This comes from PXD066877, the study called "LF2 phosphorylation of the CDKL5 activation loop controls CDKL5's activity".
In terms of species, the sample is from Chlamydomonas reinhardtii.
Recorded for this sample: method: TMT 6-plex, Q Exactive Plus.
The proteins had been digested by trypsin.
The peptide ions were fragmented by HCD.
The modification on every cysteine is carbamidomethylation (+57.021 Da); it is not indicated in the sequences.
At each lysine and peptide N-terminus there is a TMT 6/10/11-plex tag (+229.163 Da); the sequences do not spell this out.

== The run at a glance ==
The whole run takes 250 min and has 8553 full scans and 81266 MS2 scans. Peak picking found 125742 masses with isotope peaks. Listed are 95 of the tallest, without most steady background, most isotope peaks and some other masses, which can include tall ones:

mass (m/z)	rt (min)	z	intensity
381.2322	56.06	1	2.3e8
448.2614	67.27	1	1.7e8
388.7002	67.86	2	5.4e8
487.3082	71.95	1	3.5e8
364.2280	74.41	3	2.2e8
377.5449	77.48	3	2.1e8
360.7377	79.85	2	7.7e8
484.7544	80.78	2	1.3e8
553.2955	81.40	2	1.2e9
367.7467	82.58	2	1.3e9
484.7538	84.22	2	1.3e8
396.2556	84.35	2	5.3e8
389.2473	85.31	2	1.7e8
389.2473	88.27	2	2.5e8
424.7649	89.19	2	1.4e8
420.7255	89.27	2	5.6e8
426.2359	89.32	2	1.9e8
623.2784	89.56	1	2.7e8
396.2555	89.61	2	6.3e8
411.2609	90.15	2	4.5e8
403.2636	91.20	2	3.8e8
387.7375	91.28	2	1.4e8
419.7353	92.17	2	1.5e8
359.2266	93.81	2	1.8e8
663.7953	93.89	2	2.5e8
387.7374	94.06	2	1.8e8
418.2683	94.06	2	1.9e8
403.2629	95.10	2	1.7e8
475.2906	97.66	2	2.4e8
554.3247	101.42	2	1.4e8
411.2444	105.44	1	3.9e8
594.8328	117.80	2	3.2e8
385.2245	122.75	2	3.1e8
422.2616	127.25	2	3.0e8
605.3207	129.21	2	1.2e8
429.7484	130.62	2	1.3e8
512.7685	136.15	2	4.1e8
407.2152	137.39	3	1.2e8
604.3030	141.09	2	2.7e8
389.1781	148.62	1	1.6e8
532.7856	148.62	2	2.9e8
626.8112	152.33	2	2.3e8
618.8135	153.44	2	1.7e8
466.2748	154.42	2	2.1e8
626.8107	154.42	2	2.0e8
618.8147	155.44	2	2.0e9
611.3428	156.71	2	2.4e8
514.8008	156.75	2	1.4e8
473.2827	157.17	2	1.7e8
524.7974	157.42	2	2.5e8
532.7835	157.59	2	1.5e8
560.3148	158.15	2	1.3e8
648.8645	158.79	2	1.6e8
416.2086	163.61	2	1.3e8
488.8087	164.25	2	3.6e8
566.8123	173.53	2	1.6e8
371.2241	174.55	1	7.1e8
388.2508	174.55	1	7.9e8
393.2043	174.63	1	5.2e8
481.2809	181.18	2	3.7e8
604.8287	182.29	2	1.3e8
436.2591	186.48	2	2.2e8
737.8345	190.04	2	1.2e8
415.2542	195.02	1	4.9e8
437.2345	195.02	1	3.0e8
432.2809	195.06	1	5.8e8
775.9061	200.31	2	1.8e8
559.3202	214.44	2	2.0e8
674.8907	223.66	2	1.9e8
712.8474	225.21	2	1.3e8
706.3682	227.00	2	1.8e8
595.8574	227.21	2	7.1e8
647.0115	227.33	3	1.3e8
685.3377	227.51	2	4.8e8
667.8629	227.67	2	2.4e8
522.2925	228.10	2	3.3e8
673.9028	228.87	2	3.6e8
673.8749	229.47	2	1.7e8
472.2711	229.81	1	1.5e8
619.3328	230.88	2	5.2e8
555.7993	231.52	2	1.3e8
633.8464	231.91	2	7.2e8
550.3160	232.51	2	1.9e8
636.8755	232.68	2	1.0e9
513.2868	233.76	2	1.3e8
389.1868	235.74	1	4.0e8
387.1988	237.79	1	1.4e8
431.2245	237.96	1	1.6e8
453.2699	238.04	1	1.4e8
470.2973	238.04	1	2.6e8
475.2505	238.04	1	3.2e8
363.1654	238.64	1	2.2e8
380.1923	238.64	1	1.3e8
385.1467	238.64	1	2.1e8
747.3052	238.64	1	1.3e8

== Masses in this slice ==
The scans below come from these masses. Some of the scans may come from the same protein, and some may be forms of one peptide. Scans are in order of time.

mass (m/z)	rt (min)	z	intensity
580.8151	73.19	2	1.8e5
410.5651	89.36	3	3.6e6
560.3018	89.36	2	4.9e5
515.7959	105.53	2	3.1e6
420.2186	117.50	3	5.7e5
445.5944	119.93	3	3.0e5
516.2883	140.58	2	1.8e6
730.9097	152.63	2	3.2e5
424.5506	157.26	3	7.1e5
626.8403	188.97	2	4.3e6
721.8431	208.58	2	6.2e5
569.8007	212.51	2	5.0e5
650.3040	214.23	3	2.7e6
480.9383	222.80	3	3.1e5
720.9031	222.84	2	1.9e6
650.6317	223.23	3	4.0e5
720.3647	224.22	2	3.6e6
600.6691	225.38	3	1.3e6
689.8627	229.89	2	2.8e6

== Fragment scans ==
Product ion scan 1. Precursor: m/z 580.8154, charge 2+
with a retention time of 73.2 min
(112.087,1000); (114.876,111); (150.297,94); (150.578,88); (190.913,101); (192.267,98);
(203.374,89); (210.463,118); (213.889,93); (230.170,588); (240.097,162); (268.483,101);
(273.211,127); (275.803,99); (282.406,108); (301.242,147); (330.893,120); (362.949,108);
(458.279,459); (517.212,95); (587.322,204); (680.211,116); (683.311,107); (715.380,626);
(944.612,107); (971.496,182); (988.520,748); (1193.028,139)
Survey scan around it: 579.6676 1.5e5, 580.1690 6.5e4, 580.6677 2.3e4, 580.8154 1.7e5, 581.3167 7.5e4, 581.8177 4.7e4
Assigned peaks: none
Sequence: no confident match

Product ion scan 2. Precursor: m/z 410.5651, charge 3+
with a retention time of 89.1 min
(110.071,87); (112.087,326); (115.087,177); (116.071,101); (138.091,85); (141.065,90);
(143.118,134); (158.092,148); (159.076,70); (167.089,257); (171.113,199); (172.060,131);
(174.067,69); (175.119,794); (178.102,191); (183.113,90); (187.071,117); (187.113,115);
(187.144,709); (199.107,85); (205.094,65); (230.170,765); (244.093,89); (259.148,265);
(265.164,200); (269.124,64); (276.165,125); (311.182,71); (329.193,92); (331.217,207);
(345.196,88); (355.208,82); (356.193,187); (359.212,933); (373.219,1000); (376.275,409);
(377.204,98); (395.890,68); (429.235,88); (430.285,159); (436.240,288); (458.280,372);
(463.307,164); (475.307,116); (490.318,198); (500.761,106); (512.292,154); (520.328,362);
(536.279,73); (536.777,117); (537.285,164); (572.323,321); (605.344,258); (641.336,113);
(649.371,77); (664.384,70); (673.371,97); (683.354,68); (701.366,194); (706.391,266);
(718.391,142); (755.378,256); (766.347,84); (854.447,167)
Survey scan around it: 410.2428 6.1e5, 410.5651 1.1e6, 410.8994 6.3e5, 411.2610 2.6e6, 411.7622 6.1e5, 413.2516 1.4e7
Assigned peaks: imm. R-NH3 = 112.087 | y1-NH3 = 158.092 | PT-CO internal = 171.113 | y1 = 175.119 | y3²⁺ = 187.113 | PT internal = 199.107 | intact tag = 230.170 | NE internal = 244.093 | y4²⁺ = 265.164 | y2 = 276.165 | a1 = 331.217 | y3-H2O = 355.208 | y3-NH3 = 356.193 | b1 = 359.212 | y3 = 373.219 | b5²⁺ = 429.235 | a2 = 430.285 | y7²⁺ = 436.240 | b2 = 458.280 | y4-NH3 = 512.292 | b3 = 572.323 | y5-NH3 = 641.336 | a4 = 673.371 | b4-H2O = 683.354 | b4 = 701.366 | y6-NH3 = 755.378 | y7-NH3 = 854.447
Sequence: EVNERPTR (99%)
Source protein: Phospholipid-transporting ATPase (CHLRE_12g536050v5, A0A2K3D566)

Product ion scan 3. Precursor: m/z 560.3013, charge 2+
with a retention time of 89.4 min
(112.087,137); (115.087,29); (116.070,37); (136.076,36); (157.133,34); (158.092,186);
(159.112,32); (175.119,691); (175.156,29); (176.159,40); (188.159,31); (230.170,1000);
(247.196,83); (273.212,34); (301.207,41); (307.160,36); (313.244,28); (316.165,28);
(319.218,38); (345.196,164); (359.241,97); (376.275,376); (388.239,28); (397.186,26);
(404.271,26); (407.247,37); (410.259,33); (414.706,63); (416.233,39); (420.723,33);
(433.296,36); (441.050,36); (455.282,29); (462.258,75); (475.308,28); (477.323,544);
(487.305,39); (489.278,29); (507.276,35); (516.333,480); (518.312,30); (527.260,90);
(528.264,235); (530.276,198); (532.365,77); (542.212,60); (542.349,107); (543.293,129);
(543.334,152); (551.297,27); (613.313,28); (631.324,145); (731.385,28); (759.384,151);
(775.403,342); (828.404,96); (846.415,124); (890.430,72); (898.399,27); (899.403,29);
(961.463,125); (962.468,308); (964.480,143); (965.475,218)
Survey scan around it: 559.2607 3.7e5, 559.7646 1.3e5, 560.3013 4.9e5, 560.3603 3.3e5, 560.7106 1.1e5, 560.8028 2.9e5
Assigned peaks: imm. R-NH3 = 112.087 | y1-NH3 = 158.092 | y1 = 175.119 | intact tag = 230.170 | b1 = 345.196 | a2 = 388.239 | b2 = 416.233 | y4 = 489.278 | b3 = 530.276 | prec-H2O²⁺ = 551.297 | b4-H2O = 613.313 | b4 = 631.324 | a5 = 731.385 | b5 = 759.384 | y7 = 775.403 | b6-H2O = 828.404 | b6 = 846.415
Sequence: DANTQSVR (85%); else something unlisted (15%)
Source protein: Ion transport domain-containing protein (CHLRE_07g327750v5, A0A2K3DJP8)

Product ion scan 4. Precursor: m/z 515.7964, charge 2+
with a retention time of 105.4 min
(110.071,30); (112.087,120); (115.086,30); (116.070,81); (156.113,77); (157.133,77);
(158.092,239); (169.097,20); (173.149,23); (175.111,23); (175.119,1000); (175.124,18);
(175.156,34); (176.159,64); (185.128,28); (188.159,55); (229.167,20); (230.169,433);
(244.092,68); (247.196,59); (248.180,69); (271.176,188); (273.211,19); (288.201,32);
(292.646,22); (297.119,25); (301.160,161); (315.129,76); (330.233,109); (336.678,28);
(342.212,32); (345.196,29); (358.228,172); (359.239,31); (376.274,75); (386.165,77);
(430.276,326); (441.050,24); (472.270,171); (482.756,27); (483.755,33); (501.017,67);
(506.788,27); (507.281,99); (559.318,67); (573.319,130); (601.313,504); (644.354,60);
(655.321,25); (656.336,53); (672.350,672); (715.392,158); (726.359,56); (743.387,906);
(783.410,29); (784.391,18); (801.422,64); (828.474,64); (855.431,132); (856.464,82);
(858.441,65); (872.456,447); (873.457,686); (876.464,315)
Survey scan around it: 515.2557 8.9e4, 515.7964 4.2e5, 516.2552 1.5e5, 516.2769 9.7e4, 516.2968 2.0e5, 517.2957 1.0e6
Assigned peaks: imm. R-NH3 = 112.087 | AI-CO internal = 157.133 | y1-NH3 = 158.092 | y1 = 175.119 | AI internal = 185.128 | intact tag = 230.169 | NE internal = 244.092 | y2-NH3 = 271.176 | y2 = 288.201 | NEA-H2O internal = 297.119 | NEA internal = 315.129 | a1 = 330.233 | y3-NH3 = 342.212 | b1 = 358.228 | y3 = 359.239 | NEAA internal = 386.165 | y4 = 430.276 | b2 = 472.270 | prec-H2O²⁺ = 506.788 | prec-NH3²⁺ = 507.281 | y5 = 559.318 | a3 = 573.319 | b3 = 601.313 | a4 = 644.354 | b4-NH3 = 655.321 | y6-NH3 = 656.336 | b4 = 672.350 | a5 = 715.392 | b5-NH3 = 726.359 | b5 = 743.387 | a6 = 828.474 | b6 = 856.464
Sequence: QNEAAIR (99%)
Source protein: Uncharacterized protein (CHLRE_12g529700v5, A0A2K3D4Q8)

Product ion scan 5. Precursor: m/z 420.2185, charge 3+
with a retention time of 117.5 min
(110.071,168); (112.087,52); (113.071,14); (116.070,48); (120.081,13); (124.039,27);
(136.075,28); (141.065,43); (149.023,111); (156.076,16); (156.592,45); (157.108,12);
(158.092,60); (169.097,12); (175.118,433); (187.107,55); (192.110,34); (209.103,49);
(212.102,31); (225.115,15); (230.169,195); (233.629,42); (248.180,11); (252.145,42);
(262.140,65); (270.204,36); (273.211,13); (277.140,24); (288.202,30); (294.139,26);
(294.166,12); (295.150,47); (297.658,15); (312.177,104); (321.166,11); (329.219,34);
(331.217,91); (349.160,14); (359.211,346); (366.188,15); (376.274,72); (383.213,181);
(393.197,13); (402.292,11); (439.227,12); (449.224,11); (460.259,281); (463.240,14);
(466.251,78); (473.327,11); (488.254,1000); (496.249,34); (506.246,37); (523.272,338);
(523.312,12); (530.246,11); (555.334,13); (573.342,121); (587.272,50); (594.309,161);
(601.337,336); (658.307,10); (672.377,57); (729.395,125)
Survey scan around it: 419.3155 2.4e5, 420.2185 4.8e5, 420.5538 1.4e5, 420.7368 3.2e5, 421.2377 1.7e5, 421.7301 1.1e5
Assigned peaks: imm. H = 110.071 | imm. R-NH3 = 112.087 | y2²⁺ = 156.592 | y1-H2O = 157.108 | y1-NH3 = 158.092 | y1 = 175.118 | y3²⁺ = 192.110 | AH internal = 209.103 | intact tag = 230.169 | y5-CH4SO²⁺ = 262.140 | y5²⁺ = 294.139 | y2-H2O = 294.166 | y2-NH3 = 295.150 | y2 = 312.177 | a1 = 331.217 | b1 = 359.211 | y3-NH3 = 366.188 | y3 = 383.213 | a2 = 460.259 | y4-CH4SO = 466.251 | b2 = 488.254 | y5-CH4SO = 523.272 | y4 = 530.246 | a3 = 573.342 | y5 = 587.272 | y6-CH4SO = 594.309 | b3 = 601.337 | y6 = 658.307 | b4 = 672.377 | b5 = 729.395
Sequence: EELAGM[Oxidation]AHR (99%)
Source protein: Aspartate aminotransferase (CHLRE_09g387726v5, A8J129)

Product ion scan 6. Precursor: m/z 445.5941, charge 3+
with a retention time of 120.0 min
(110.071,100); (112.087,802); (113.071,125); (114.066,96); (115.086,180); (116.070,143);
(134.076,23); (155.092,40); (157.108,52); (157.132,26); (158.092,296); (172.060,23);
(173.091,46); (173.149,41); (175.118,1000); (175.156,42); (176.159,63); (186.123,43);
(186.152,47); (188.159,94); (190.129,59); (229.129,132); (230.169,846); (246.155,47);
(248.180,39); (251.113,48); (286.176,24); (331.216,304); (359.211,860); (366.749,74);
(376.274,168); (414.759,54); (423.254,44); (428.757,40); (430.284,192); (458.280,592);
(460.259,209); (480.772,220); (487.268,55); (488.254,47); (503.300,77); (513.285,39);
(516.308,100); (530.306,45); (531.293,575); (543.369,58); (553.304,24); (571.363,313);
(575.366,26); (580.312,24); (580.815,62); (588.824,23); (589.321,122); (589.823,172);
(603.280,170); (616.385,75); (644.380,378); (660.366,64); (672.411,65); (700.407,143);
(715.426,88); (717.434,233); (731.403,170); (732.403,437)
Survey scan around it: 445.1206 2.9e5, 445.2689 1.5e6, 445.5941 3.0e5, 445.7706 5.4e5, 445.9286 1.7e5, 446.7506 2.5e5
Assigned peaks: imm. R-NH3 = 112.087 | y1-H2O = 157.108 | y1-NH3 = 158.092 | y1 = 175.118 | intact tag = 230.169 | a1 = 331.216 | b1 = 359.211 | y4²⁺ = 366.749 | a2 = 460.259 | b4²⁺ = 480.772 | b2 = 488.254 | b5²⁺ = 530.306 | b3 = 603.280
Sequence: EEDKVTR (98%)
Source protein: BAR domain-containing protein (CHLRE_09g392500v5, A8IZS7)

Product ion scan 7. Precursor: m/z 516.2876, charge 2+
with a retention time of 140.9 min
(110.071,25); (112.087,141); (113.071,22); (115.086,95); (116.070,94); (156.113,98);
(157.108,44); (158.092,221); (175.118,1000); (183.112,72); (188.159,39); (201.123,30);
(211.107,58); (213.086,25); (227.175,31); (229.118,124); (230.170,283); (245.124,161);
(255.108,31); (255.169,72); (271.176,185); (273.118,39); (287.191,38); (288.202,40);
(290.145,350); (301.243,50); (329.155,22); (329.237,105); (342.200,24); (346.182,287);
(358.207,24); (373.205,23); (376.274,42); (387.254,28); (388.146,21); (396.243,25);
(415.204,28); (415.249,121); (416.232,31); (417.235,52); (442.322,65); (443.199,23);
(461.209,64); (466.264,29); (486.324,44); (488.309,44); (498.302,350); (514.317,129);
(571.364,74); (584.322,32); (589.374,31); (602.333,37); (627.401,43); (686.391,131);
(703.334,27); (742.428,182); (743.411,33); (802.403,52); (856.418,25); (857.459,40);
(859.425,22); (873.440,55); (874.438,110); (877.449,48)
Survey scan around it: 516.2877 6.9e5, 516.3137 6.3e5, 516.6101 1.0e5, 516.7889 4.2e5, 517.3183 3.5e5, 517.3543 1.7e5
Assigned peaks: imm. R-NH3 = 112.087 | y1-H2O = 157.108 | y1-NH3 = 158.092 | y1 = 175.118 | intact tag = 230.170 | y2-NH3 = 273.118 | b1 = 287.191 | y2 = 290.145 | a2 = 387.254 | y3-NH3 = 388.146 | b2 = 415.249 | a3 = 486.324 | b3 = 514.317 | b4 = 627.401 | b5 = 742.428 | b6 = 857.459
Sequence: GQVLDDR (75%); else something unlisted (25%)
Source protein: Phospholipid-transporting ATPase (CHLRE_12g536050v5, A0A2K3D566), if the peptide is right

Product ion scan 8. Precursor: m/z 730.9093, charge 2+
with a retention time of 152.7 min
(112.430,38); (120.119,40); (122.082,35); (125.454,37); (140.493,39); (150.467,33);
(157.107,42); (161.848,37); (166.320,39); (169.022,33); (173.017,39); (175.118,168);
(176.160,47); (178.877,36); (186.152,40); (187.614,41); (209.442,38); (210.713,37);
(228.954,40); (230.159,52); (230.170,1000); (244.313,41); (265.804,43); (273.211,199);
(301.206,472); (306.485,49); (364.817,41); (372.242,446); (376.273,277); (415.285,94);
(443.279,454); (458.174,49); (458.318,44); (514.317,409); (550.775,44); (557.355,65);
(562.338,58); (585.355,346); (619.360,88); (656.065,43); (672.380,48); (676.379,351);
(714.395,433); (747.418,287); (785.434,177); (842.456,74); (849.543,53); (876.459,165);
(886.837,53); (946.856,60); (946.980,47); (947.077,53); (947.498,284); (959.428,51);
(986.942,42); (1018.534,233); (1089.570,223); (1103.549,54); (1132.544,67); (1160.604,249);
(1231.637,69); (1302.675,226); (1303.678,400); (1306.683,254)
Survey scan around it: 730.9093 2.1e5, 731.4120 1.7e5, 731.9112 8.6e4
Assigned peaks: intact tag = 230.170 | a1 = 273.211 | b1 = 301.206 | b2 = 372.242 | y1 = 376.273 | a3 = 415.285 | b3 = 443.279 | b4 = 514.317 | a5 = 557.355 | y3 = 562.338 | b5 = 585.355 | y4 = 619.360 | y5 = 676.379 | b6 = 714.395 | y6 = 747.418 | b7 = 785.434 | b8 = 842.456 | y7 = 876.459 | y8 = 947.498 | y9 = 1018.534 | y10 = 1089.570 | y11 = 1160.604
Sequence: AAAAAEAGGGEK (99%)
Source protein: Phospholipid-transporting ATPase (CHLRE_12g536050v5, A0A2K3D566)

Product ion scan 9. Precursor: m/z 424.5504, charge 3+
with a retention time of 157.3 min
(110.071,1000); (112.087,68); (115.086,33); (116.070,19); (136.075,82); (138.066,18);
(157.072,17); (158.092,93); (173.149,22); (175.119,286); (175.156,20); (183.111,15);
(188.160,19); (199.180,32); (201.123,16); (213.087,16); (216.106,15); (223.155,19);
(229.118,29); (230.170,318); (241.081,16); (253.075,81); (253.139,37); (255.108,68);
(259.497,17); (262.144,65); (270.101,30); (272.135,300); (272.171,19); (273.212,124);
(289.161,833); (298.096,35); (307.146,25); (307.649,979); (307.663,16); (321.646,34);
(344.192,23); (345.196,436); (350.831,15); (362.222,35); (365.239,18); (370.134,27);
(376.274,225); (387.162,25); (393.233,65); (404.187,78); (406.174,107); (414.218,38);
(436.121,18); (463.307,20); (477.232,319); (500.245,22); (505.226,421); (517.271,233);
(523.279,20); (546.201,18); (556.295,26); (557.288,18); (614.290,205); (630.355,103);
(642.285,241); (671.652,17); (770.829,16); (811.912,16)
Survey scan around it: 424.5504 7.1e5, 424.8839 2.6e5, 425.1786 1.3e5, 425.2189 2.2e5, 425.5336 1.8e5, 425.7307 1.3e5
Assigned peaks: imm. H = 110.071 | imm. R-NH3 = 112.087 | y1-NH3 = 158.092 | y1 = 175.119 | LD-CO internal = 201.123 | LD internal = 229.118 | intact tag = 230.170 | CH-CO internal = 270.101 | y2-NH3 = 272.135 | y2 = 289.161 | CH internal = 298.096 | b3²⁺ = 321.646 | b1 = 345.196 | y3-NH3 = 387.162 | y3 = 404.187 | a2 = 477.232 | y4-NH3 = 500.245 | b2 = 505.226 | y4 = 517.271 | a3 = 614.290 | y5 = 630.355 | b3 = 642.285
Sequence: DCHLLDNR (98%)
Source protein: Uncharacterized protein (CHLRE_12g529700v5, A0A2K3D4Q8)

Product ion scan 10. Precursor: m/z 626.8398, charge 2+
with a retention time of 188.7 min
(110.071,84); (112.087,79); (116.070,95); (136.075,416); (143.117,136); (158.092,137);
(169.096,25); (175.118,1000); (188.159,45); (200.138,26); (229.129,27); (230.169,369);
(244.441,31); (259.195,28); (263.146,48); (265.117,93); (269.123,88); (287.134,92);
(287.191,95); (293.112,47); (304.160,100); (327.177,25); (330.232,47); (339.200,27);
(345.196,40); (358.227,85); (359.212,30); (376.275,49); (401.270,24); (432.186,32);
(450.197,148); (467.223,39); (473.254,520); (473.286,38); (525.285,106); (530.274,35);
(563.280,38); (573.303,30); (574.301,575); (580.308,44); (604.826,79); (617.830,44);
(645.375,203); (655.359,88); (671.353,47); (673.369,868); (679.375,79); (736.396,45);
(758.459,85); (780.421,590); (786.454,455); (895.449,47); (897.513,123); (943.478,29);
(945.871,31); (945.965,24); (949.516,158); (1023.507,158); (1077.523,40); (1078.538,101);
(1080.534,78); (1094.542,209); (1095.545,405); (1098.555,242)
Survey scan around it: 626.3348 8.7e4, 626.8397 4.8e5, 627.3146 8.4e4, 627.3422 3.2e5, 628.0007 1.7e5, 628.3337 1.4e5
Assigned peaks: imm. R-NH3 = 112.087 | imm. Y = 136.075 | y1-NH3 = 158.092 | y1 = 175.118 | intact tag = 230.169 | a1 = 259.195 | YE-CO internal = 265.117 | y2-NH3 = 287.134 | b1 = 287.191 | YE internal = 293.112 | y2 = 304.160 | a2 = 330.232 | b2 = 358.227 | y3-NH3 = 450.197 | y3 = 467.223 | b3 = 473.254 | y4-NH3 = 563.280 | b4 = 574.301 | y4 = 580.308 | prec-H2O²⁺ = 617.830 | a5 = 645.375 | b5-H2O = 655.359 | b5 = 673.369 | y5 = 679.375 | a6 = 758.459 | y6 = 780.421 | b6 = 786.454 | y7 = 895.449 | b7 = 949.516
Sequence: GADTVIYER (99%)
Source protein: Phospholipid-transporting ATPase (CHLRE_12g536050v5, A0A2K3D566)

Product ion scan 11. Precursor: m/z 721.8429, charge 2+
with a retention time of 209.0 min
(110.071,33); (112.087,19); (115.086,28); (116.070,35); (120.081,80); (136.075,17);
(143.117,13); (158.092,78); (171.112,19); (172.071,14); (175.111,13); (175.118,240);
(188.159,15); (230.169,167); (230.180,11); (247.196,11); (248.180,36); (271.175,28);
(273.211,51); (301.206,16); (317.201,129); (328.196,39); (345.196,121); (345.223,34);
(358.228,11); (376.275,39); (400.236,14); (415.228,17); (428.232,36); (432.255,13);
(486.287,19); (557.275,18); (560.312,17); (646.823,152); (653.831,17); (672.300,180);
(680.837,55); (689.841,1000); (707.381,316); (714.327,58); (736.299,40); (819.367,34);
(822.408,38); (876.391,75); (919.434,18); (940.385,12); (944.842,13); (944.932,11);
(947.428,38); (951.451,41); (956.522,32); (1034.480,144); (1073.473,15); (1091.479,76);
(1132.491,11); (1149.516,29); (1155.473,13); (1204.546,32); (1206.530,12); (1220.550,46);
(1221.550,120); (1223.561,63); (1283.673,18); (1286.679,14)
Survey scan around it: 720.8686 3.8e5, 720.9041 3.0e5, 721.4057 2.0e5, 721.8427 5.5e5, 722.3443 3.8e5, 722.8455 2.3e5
Assigned peaks: imm. R-NH3 = 112.087 | imm. F = 120.081 | y1-NH3 = 158.092 | y1 = 175.118 | intact tag = 230.169 | y2-NH3 = 271.175 | a1 = 317.201 | y3-NH3 = 328.196 | b1 = 345.196 | y3 = 345.223 | y4-NH3 = 415.228 | b2-CH4SO = 428.232 | y4 = 432.255 | b3-CH4SO = 557.275 | y6 = 560.312 | b4-CH4SO = 672.300 | prec-CH4SO²⁺ = 689.841 | y7 = 707.381 | b4 = 736.299 | b5-CH4SO = 819.367 | y8 = 822.408 | b6-CH4SO = 876.391 | b6 = 940.385 | b7-CH4SO = 947.428 | y9 = 951.451 | y10-CH4SO = 1034.480 | b9-CH4SO = 1091.479 | b9 = 1155.473
Sequence: DM[Oxidation]EDFGASGLR (99%)
Source protein: Phospholipid-transporting ATPase (CHLRE_12g536050v5, A0A2K3D566)

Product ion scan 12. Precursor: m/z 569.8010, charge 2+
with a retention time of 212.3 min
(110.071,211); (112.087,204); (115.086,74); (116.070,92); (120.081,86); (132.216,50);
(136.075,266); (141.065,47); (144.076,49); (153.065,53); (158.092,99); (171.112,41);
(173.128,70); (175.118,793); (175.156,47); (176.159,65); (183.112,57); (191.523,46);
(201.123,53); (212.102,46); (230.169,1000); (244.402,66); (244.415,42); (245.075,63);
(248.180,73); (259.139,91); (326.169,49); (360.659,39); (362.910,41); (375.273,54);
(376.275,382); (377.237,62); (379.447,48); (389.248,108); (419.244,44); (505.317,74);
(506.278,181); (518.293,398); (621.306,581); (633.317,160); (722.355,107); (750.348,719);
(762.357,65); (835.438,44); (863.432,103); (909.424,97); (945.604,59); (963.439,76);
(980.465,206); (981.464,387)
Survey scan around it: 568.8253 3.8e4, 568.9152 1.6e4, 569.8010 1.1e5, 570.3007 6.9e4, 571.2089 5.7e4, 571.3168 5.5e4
Assigned peaks: imm. R-NH3 = 112.087 | imm. F = 120.081 | y1-NH3 = 158.092 | y1 = 175.118 | intact tag = 230.169 | ED internal = 245.075 | y2-NH3 = 259.139 | b1 = 377.237 | y3 = 389.248 | b2 = 506.278 | y4 = 518.293 | b3 = 621.306 | y5 = 633.317 | a4 = 722.355 | b4 = 750.348 | y6 = 762.357 | a5 = 835.438 | b5 = 863.432
Sequence: FEDEITR (99%)
Source protein: Peptidyl-prolyl cis-trans isomerase (CHLRE_12g499400v5, A8JGI0)

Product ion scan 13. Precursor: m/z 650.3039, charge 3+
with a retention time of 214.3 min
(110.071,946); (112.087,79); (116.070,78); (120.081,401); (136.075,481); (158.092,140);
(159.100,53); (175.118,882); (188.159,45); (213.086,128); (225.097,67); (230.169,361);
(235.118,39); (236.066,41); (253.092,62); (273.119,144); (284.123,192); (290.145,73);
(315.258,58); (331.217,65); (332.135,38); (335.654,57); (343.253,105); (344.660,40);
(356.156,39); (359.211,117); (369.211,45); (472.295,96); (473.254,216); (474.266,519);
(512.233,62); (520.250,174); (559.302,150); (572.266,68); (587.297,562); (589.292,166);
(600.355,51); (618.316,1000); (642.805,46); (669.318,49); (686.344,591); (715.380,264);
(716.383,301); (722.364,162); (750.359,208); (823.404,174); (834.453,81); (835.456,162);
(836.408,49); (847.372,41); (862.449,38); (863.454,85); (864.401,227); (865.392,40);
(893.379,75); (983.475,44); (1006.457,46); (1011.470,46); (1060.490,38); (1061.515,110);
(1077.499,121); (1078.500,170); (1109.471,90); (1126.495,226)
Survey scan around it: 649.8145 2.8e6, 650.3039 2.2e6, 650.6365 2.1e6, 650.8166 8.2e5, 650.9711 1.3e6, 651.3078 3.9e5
Assigned peaks: imm. H = 110.071 | imm. R-NH3 = 112.087 | imm. F = 120.081 | imm. Y = 136.075 | y1-NH3 = 158.092 | y1 = 175.118 | PD internal = 213.086 | DH-CO internal = 225.097 | intact tag = 230.169 | HP internal = 235.118 | DH internal = 253.092 | y2-NH3 = 273.119 | PDA internal = 284.123 | y2 = 290.145 | a1 = 331.217 | b1 = 359.211 | b2 = 473.254 | y4 = 474.266 | PDALD internal = 512.233 | a3 = 559.302 | y5-NH3 = 572.266 | b3 = 587.297 | y5 = 589.292 | y6-NH3 = 669.318 | y6 = 686.344 | a4 = 722.364 | b4 = 750.359 | y7 = 823.404 | a5 = 836.408 | b5-NH3 = 847.372 | b5 = 864.401 | a6 = 983.475 | b6 = 1011.470 | b7-NH3 = 1109.471 | b7 = 1126.495
Sequence: ENNYNFDHPDALDR (99%)
Source protein: Uridine kinase (CHLRE_16g681850v5, A0A2K3CV13)

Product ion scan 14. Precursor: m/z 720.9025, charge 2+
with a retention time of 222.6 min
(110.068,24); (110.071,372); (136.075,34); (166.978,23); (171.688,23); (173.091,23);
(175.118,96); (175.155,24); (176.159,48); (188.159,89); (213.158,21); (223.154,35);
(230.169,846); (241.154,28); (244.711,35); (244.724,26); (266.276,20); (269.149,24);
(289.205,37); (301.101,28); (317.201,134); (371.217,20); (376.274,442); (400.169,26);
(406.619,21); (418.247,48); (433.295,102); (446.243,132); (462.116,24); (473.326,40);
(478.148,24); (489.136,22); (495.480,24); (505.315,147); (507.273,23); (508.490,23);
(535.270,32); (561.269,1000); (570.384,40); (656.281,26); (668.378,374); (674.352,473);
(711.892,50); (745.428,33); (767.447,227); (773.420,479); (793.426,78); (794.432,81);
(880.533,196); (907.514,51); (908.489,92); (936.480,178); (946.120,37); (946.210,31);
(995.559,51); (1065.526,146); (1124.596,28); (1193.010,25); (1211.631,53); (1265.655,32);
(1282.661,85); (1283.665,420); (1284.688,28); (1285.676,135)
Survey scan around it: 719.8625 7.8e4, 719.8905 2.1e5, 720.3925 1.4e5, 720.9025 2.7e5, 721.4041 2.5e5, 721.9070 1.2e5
Assigned peaks: imm. Y = 136.075 | IV internal = 213.158 | intact tag = 230.169 | a1 = 289.205 | b1 = 317.201 | y1 = 376.274 | a2 = 418.247 | b2 = 446.243 | y2 = 505.315 | b3 = 561.269 | y3 = 668.378 | b4 = 674.352 | prec-H2O²⁺ = 711.892 | a5 = 745.428 | y4 = 767.447 | b5 = 773.420 | y5 = 880.533 | a6 = 908.489 | b6 = 936.480 | y6 = 995.559 | b7 = 1065.526 | y7 = 1124.596
Sequence: SEDIVYEK (99%)
Source protein: Uridine kinase (CHLRE_16g681850v5, A0A2K3CV13)

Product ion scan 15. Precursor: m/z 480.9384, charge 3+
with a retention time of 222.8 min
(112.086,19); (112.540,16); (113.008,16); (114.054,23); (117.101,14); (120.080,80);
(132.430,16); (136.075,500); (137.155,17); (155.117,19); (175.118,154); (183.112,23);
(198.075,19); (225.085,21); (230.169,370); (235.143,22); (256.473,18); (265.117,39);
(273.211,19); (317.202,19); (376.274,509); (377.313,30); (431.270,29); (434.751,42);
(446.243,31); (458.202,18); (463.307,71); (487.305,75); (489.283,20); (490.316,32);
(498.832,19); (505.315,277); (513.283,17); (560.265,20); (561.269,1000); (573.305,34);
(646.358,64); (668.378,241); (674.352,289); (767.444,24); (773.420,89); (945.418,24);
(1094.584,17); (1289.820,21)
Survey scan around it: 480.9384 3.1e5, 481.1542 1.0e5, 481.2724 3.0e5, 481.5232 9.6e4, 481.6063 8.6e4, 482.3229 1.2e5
The same neutral mass as scan 14, at another charge and at about the same time. The peaks in common include that scan's b2, b3, b4, b5, y1, y2, y3 and y4.
Assigned peaks: imm. Y = 136.075 | intact tag = 230.169 | b1 = 317.202 | y1 = 376.274 | b2 = 446.243 | y2-H2O = 487.305 | y2 = 505.315 | b3 = 561.269 | a4 = 646.358 | y3 = 668.378 | b4 = 674.352 | y4 = 767.444 | b5 = 773.420
Sequence: SEDIVYEK (99%)
Source protein: Uridine kinase (CHLRE_16g681850v5, A0A2K3CV13)

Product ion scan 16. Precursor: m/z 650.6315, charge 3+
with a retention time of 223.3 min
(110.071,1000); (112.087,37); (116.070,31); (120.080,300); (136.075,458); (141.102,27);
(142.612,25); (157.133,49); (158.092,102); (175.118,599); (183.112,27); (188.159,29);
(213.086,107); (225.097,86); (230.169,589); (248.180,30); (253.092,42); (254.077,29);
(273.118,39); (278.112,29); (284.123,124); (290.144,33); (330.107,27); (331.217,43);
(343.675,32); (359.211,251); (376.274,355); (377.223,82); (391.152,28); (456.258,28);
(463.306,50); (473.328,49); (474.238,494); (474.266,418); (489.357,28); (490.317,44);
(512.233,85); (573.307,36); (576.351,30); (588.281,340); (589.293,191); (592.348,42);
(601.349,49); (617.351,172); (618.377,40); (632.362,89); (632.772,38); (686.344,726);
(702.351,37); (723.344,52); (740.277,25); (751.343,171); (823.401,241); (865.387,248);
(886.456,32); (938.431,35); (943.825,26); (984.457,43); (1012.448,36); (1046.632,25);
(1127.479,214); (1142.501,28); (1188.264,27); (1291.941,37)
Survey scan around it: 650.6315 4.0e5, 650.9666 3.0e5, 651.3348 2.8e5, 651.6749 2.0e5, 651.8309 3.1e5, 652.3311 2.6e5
Compared with scan 13, this peptide measures about 0.98 Da heavier. Recurring here: that scan's b1, y1, y2, y4, y5, y6 and y7. Moved by the same mass: scan 13's b2 to 474.238, b3 to 588.281, b4 to 751.343, b5 to 865.387, b6 to 1012.448.
Assigned peaks: imm. H = 110.071 | imm. R-NH3 = 112.087 | imm. F = 120.080 | imm. Y = 136.075 | y1-NH3 = 158.092 | y1 = 175.118 | PD internal = 213.086 | DH-CO internal = 225.097 | intact tag = 230.169 | DH internal = 253.092 | y2-NH3 = 273.118 | NY internal = 278.112 | PDA internal = 284.123 | y2 = 290.144 | a1 = 331.217 | y6²⁺ = 343.675 | b1 = 359.211 | y4-H2O = 456.258 | b2 = 474.238 | y4 = 474.266 | PDALD internal = 512.233 | b3 = 588.281 | y5 = 589.293 | b8²⁺ = 632.772 | y6 = 686.344 | a4 = 723.344 | b4 = 751.343 | y7 = 823.401 | b5 = 865.387 | y8 = 938.431 | a6 = 984.457 | b6 = 1012.448 | b7 = 1127.479
Sequence: EN[Deamidated]NYNFDHPDALDR (98%)
Source protein: Uridine kinase (CHLRE_16g681850v5, A0A2K3CV13)

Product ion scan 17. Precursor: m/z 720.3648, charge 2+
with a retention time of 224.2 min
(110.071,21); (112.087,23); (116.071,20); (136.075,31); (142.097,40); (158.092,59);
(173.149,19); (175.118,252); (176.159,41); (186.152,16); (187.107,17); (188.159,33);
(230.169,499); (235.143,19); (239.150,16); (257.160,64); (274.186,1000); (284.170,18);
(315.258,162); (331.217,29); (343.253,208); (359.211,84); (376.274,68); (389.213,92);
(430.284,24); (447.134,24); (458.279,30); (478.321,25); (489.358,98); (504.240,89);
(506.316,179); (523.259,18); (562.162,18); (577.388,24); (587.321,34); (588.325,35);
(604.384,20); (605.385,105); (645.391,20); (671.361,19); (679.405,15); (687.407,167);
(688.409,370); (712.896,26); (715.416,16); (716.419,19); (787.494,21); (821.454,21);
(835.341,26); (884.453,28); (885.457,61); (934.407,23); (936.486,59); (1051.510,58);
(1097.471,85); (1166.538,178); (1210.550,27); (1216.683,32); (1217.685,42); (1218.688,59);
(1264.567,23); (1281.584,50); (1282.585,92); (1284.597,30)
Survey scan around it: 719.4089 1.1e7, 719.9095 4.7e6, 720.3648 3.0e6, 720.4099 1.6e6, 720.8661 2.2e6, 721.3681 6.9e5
Assigned peaks: imm. R-NH3 = 112.087 | imm. Y = 136.075 | y1-NH3 = 158.092 | y1 = 175.118 | intact tag = 230.169 | y2-NH3 = 257.160 | y2 = 274.186 | a1 = 315.258 | b1 = 343.253 | y3 = 389.213 | DTDD internal = 447.134 | a2 = 478.321 | y4 = 504.240 | b2 = 506.316 | a3 = 577.388 | b3 = 605.385 | b5 = 821.454 | y7 = 835.341 | y8 = 934.407 | b6 = 936.486 | b7 = 1051.510 | y9 = 1097.471 | b8 = 1166.538
Sequence: IYVDTDDDVR (99%)
Source protein: Uridine kinase (CHLRE_16g681850v5, A0A2K3CV13)

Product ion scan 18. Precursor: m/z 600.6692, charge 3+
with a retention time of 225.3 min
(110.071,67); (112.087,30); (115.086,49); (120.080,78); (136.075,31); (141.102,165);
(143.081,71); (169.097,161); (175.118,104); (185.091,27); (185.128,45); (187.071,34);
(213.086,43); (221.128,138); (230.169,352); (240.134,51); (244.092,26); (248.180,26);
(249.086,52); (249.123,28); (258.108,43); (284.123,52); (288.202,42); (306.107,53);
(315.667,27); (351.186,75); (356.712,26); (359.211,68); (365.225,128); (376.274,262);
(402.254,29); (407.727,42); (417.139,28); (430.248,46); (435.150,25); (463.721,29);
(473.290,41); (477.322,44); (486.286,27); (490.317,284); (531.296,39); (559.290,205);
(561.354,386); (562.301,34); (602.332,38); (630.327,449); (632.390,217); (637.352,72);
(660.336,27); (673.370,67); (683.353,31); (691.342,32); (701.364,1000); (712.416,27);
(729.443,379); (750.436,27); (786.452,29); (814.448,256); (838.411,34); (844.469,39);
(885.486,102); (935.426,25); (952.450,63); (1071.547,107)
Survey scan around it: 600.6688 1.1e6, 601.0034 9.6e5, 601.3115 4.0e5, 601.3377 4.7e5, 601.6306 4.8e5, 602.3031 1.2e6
Assigned peaks: AA-CO internal = 115.086 | PA-CO internal = 141.102 | AA internal = 143.081 | PA internal = 169.097 | DP-CO internal = 185.091 | AL internal = 185.128 | AD internal = 187.071 | DP internal = 213.086 | intact tag = 230.169 | PAA internal = 240.134 | AAD internal = 258.108 | ADP internal = 284.123 | y5-NH3²⁺ = 356.712 | b1 = 359.211 | y5²⁺ = 365.225 | y1 = 376.274 | a2 = 402.254 | b2 = 430.248 | y2-NH3 = 473.290 | y2 = 490.317 | a3 = 531.296 | b3 = 559.290 | y3 = 561.354 | a4 = 602.332 | b4 = 630.327 | y4 = 632.390 | a5 = 673.370 | b5-H2O = 683.353 | b5 = 701.364 | y5-NH3 = 712.416 | y5 = 729.443 | a6 = 786.452 | b6 = 814.448 | y6 = 844.469 | b7 = 885.486 | b9 = 1071.547
Sequence: EAEAALAADPAANK (99%)
Source protein: Aspartate aminotransferase (CHLRE_09g387726v5, A8J129)

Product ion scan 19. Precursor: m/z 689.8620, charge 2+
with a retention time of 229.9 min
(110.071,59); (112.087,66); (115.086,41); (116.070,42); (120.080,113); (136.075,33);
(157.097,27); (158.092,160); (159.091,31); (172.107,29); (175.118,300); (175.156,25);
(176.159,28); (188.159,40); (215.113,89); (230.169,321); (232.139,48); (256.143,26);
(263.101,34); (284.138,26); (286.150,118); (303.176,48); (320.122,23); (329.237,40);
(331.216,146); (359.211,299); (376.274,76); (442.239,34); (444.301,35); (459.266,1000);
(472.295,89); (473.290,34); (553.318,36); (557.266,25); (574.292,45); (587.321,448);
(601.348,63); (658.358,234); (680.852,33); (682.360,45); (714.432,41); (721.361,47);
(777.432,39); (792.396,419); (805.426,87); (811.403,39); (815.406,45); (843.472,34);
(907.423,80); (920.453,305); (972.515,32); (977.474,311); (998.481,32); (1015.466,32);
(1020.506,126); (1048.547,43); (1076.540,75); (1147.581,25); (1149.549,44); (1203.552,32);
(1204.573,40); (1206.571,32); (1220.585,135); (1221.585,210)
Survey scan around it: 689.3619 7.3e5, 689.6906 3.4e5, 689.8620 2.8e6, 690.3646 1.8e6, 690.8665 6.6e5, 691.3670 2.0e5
Assigned peaks: imm. R-NH3 = 112.087 | imm. F = 120.080 | GV internal = 157.097 | y1-NH3 = 158.092 | y1 = 175.118 | y2-NH3 = 215.113 | intact tag = 230.169 | y2 = 232.139 | FD internal = 263.101 | y3-NH3 = 286.150 | y3 = 303.176 | FDG internal = 320.122 | a1 = 331.216 | b1 = 359.211 | y5-NH3 = 442.239 | a2 = 444.301 | y5 = 459.266 | b2 = 472.295 | y6-NH3 = 557.266 | y6 = 574.292 | b3 = 587.321 | b4 = 658.358 | prec-H2O²⁺ = 680.852 | y7 = 721.361 | a5 = 777.432 | y8 = 792.396 | b5 = 805.426 | y9 = 907.423 | b6 = 920.453 | b7 = 977.474 | y10 = 1020.506 | a8 = 1048.547 | b8 = 1076.540 | b9 = 1147.581
Sequence: ELDAFDGVAGR (99%)
Source protein: Uncharacterized protein (CHLRE_12g529700v5, A0A2K3D4Q8)

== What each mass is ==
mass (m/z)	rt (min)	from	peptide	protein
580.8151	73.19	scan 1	unlabelled	-
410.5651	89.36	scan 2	EVNERPTR	Phospholipid-transporting ATPase (A0A2K3D566)
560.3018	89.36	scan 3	DANTQSVR	Ion transport domain-containing protein (A0A2K3DJP8)
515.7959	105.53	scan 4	QNEAAIR	Uncharacterized protein (A0A2K3D4Q8)
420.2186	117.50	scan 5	EELAGM[Oxidation]AHR	Aspartate aminotransferase (A8J129)
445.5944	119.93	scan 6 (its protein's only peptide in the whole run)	EEDKVTR	BAR domain-containing protein (A8IZS7) (rests on one peptide)
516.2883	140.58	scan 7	GQVLDDR (uncertain)	Phospholipid-transporting ATPase (A0A2K3D566), if the peptide is right
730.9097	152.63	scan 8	AAAAAEAGGGEK	Phospholipid-transporting ATPase (A0A2K3D566)
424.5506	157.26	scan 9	DCHLLDNR	Uncharacterized protein (A0A2K3D4Q8)
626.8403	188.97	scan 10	GADTVIYER	Phospholipid-transporting ATPase (A0A2K3D566)
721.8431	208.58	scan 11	DM[Oxidation]EDFGASGLR	Phospholipid-transporting ATPase (A0A2K3D566)
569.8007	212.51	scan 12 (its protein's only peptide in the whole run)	FEDEITR	Peptidyl-prolyl cis-trans isomerase (A8JGI0) (rests on one peptide)
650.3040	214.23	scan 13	ENNYNFDHPDALDR	Uridine kinase (A0A2K3CV13)
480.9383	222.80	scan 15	SEDIVYEK	Uridine kinase (A0A2K3CV13)
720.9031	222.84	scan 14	SEDIVYEK	Uridine kinase (A0A2K3CV13)
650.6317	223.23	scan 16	EN[Deamidated]NYNFDHPDALDR	Uridine kinase (A0A2K3CV13)
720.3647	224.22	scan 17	IYVDTDDDVR	Uridine kinase (A0A2K3CV13)
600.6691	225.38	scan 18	EAEAALAADPAANK	Aspartate aminotransferase (A8J129)
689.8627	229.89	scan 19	ELDAFDGVAGR	Uncharacterized protein (A0A2K3D4Q8)

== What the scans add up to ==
- Scans 2, 8, 10 and 11: 4 peptides of Phospholipid-transporting ATPase (CHLRE_12g536050v5, A0A2K3D566). These scans cover residues 113-120, 246-257, 680-688 and 706-716 of its 1667 residues. Scan 7 may belong here too.
- Scans 4, 9 and 19: 3 peptides of Uncharacterized protein (CHLRE_12g529700v5, A0A2K3D4Q8). These scans cover residues 143-150, 453-459 and 909-919 of its 962 residues.
- Scans 5 and 18: 2 peptides of Aspartate aminotransferase (CHLRE_09g387726v5, A8J129). These scans cover residues 75-88 and 340-348 of its 433 residues.
- Scans 13, 14, 15, 16 and 17: 3 peptides of Uridine kinase (CHLRE_16g681850v5, A0A2K3CV13). These scans cover residues 87-100, 162-171 and 356-363 of its 455 residues.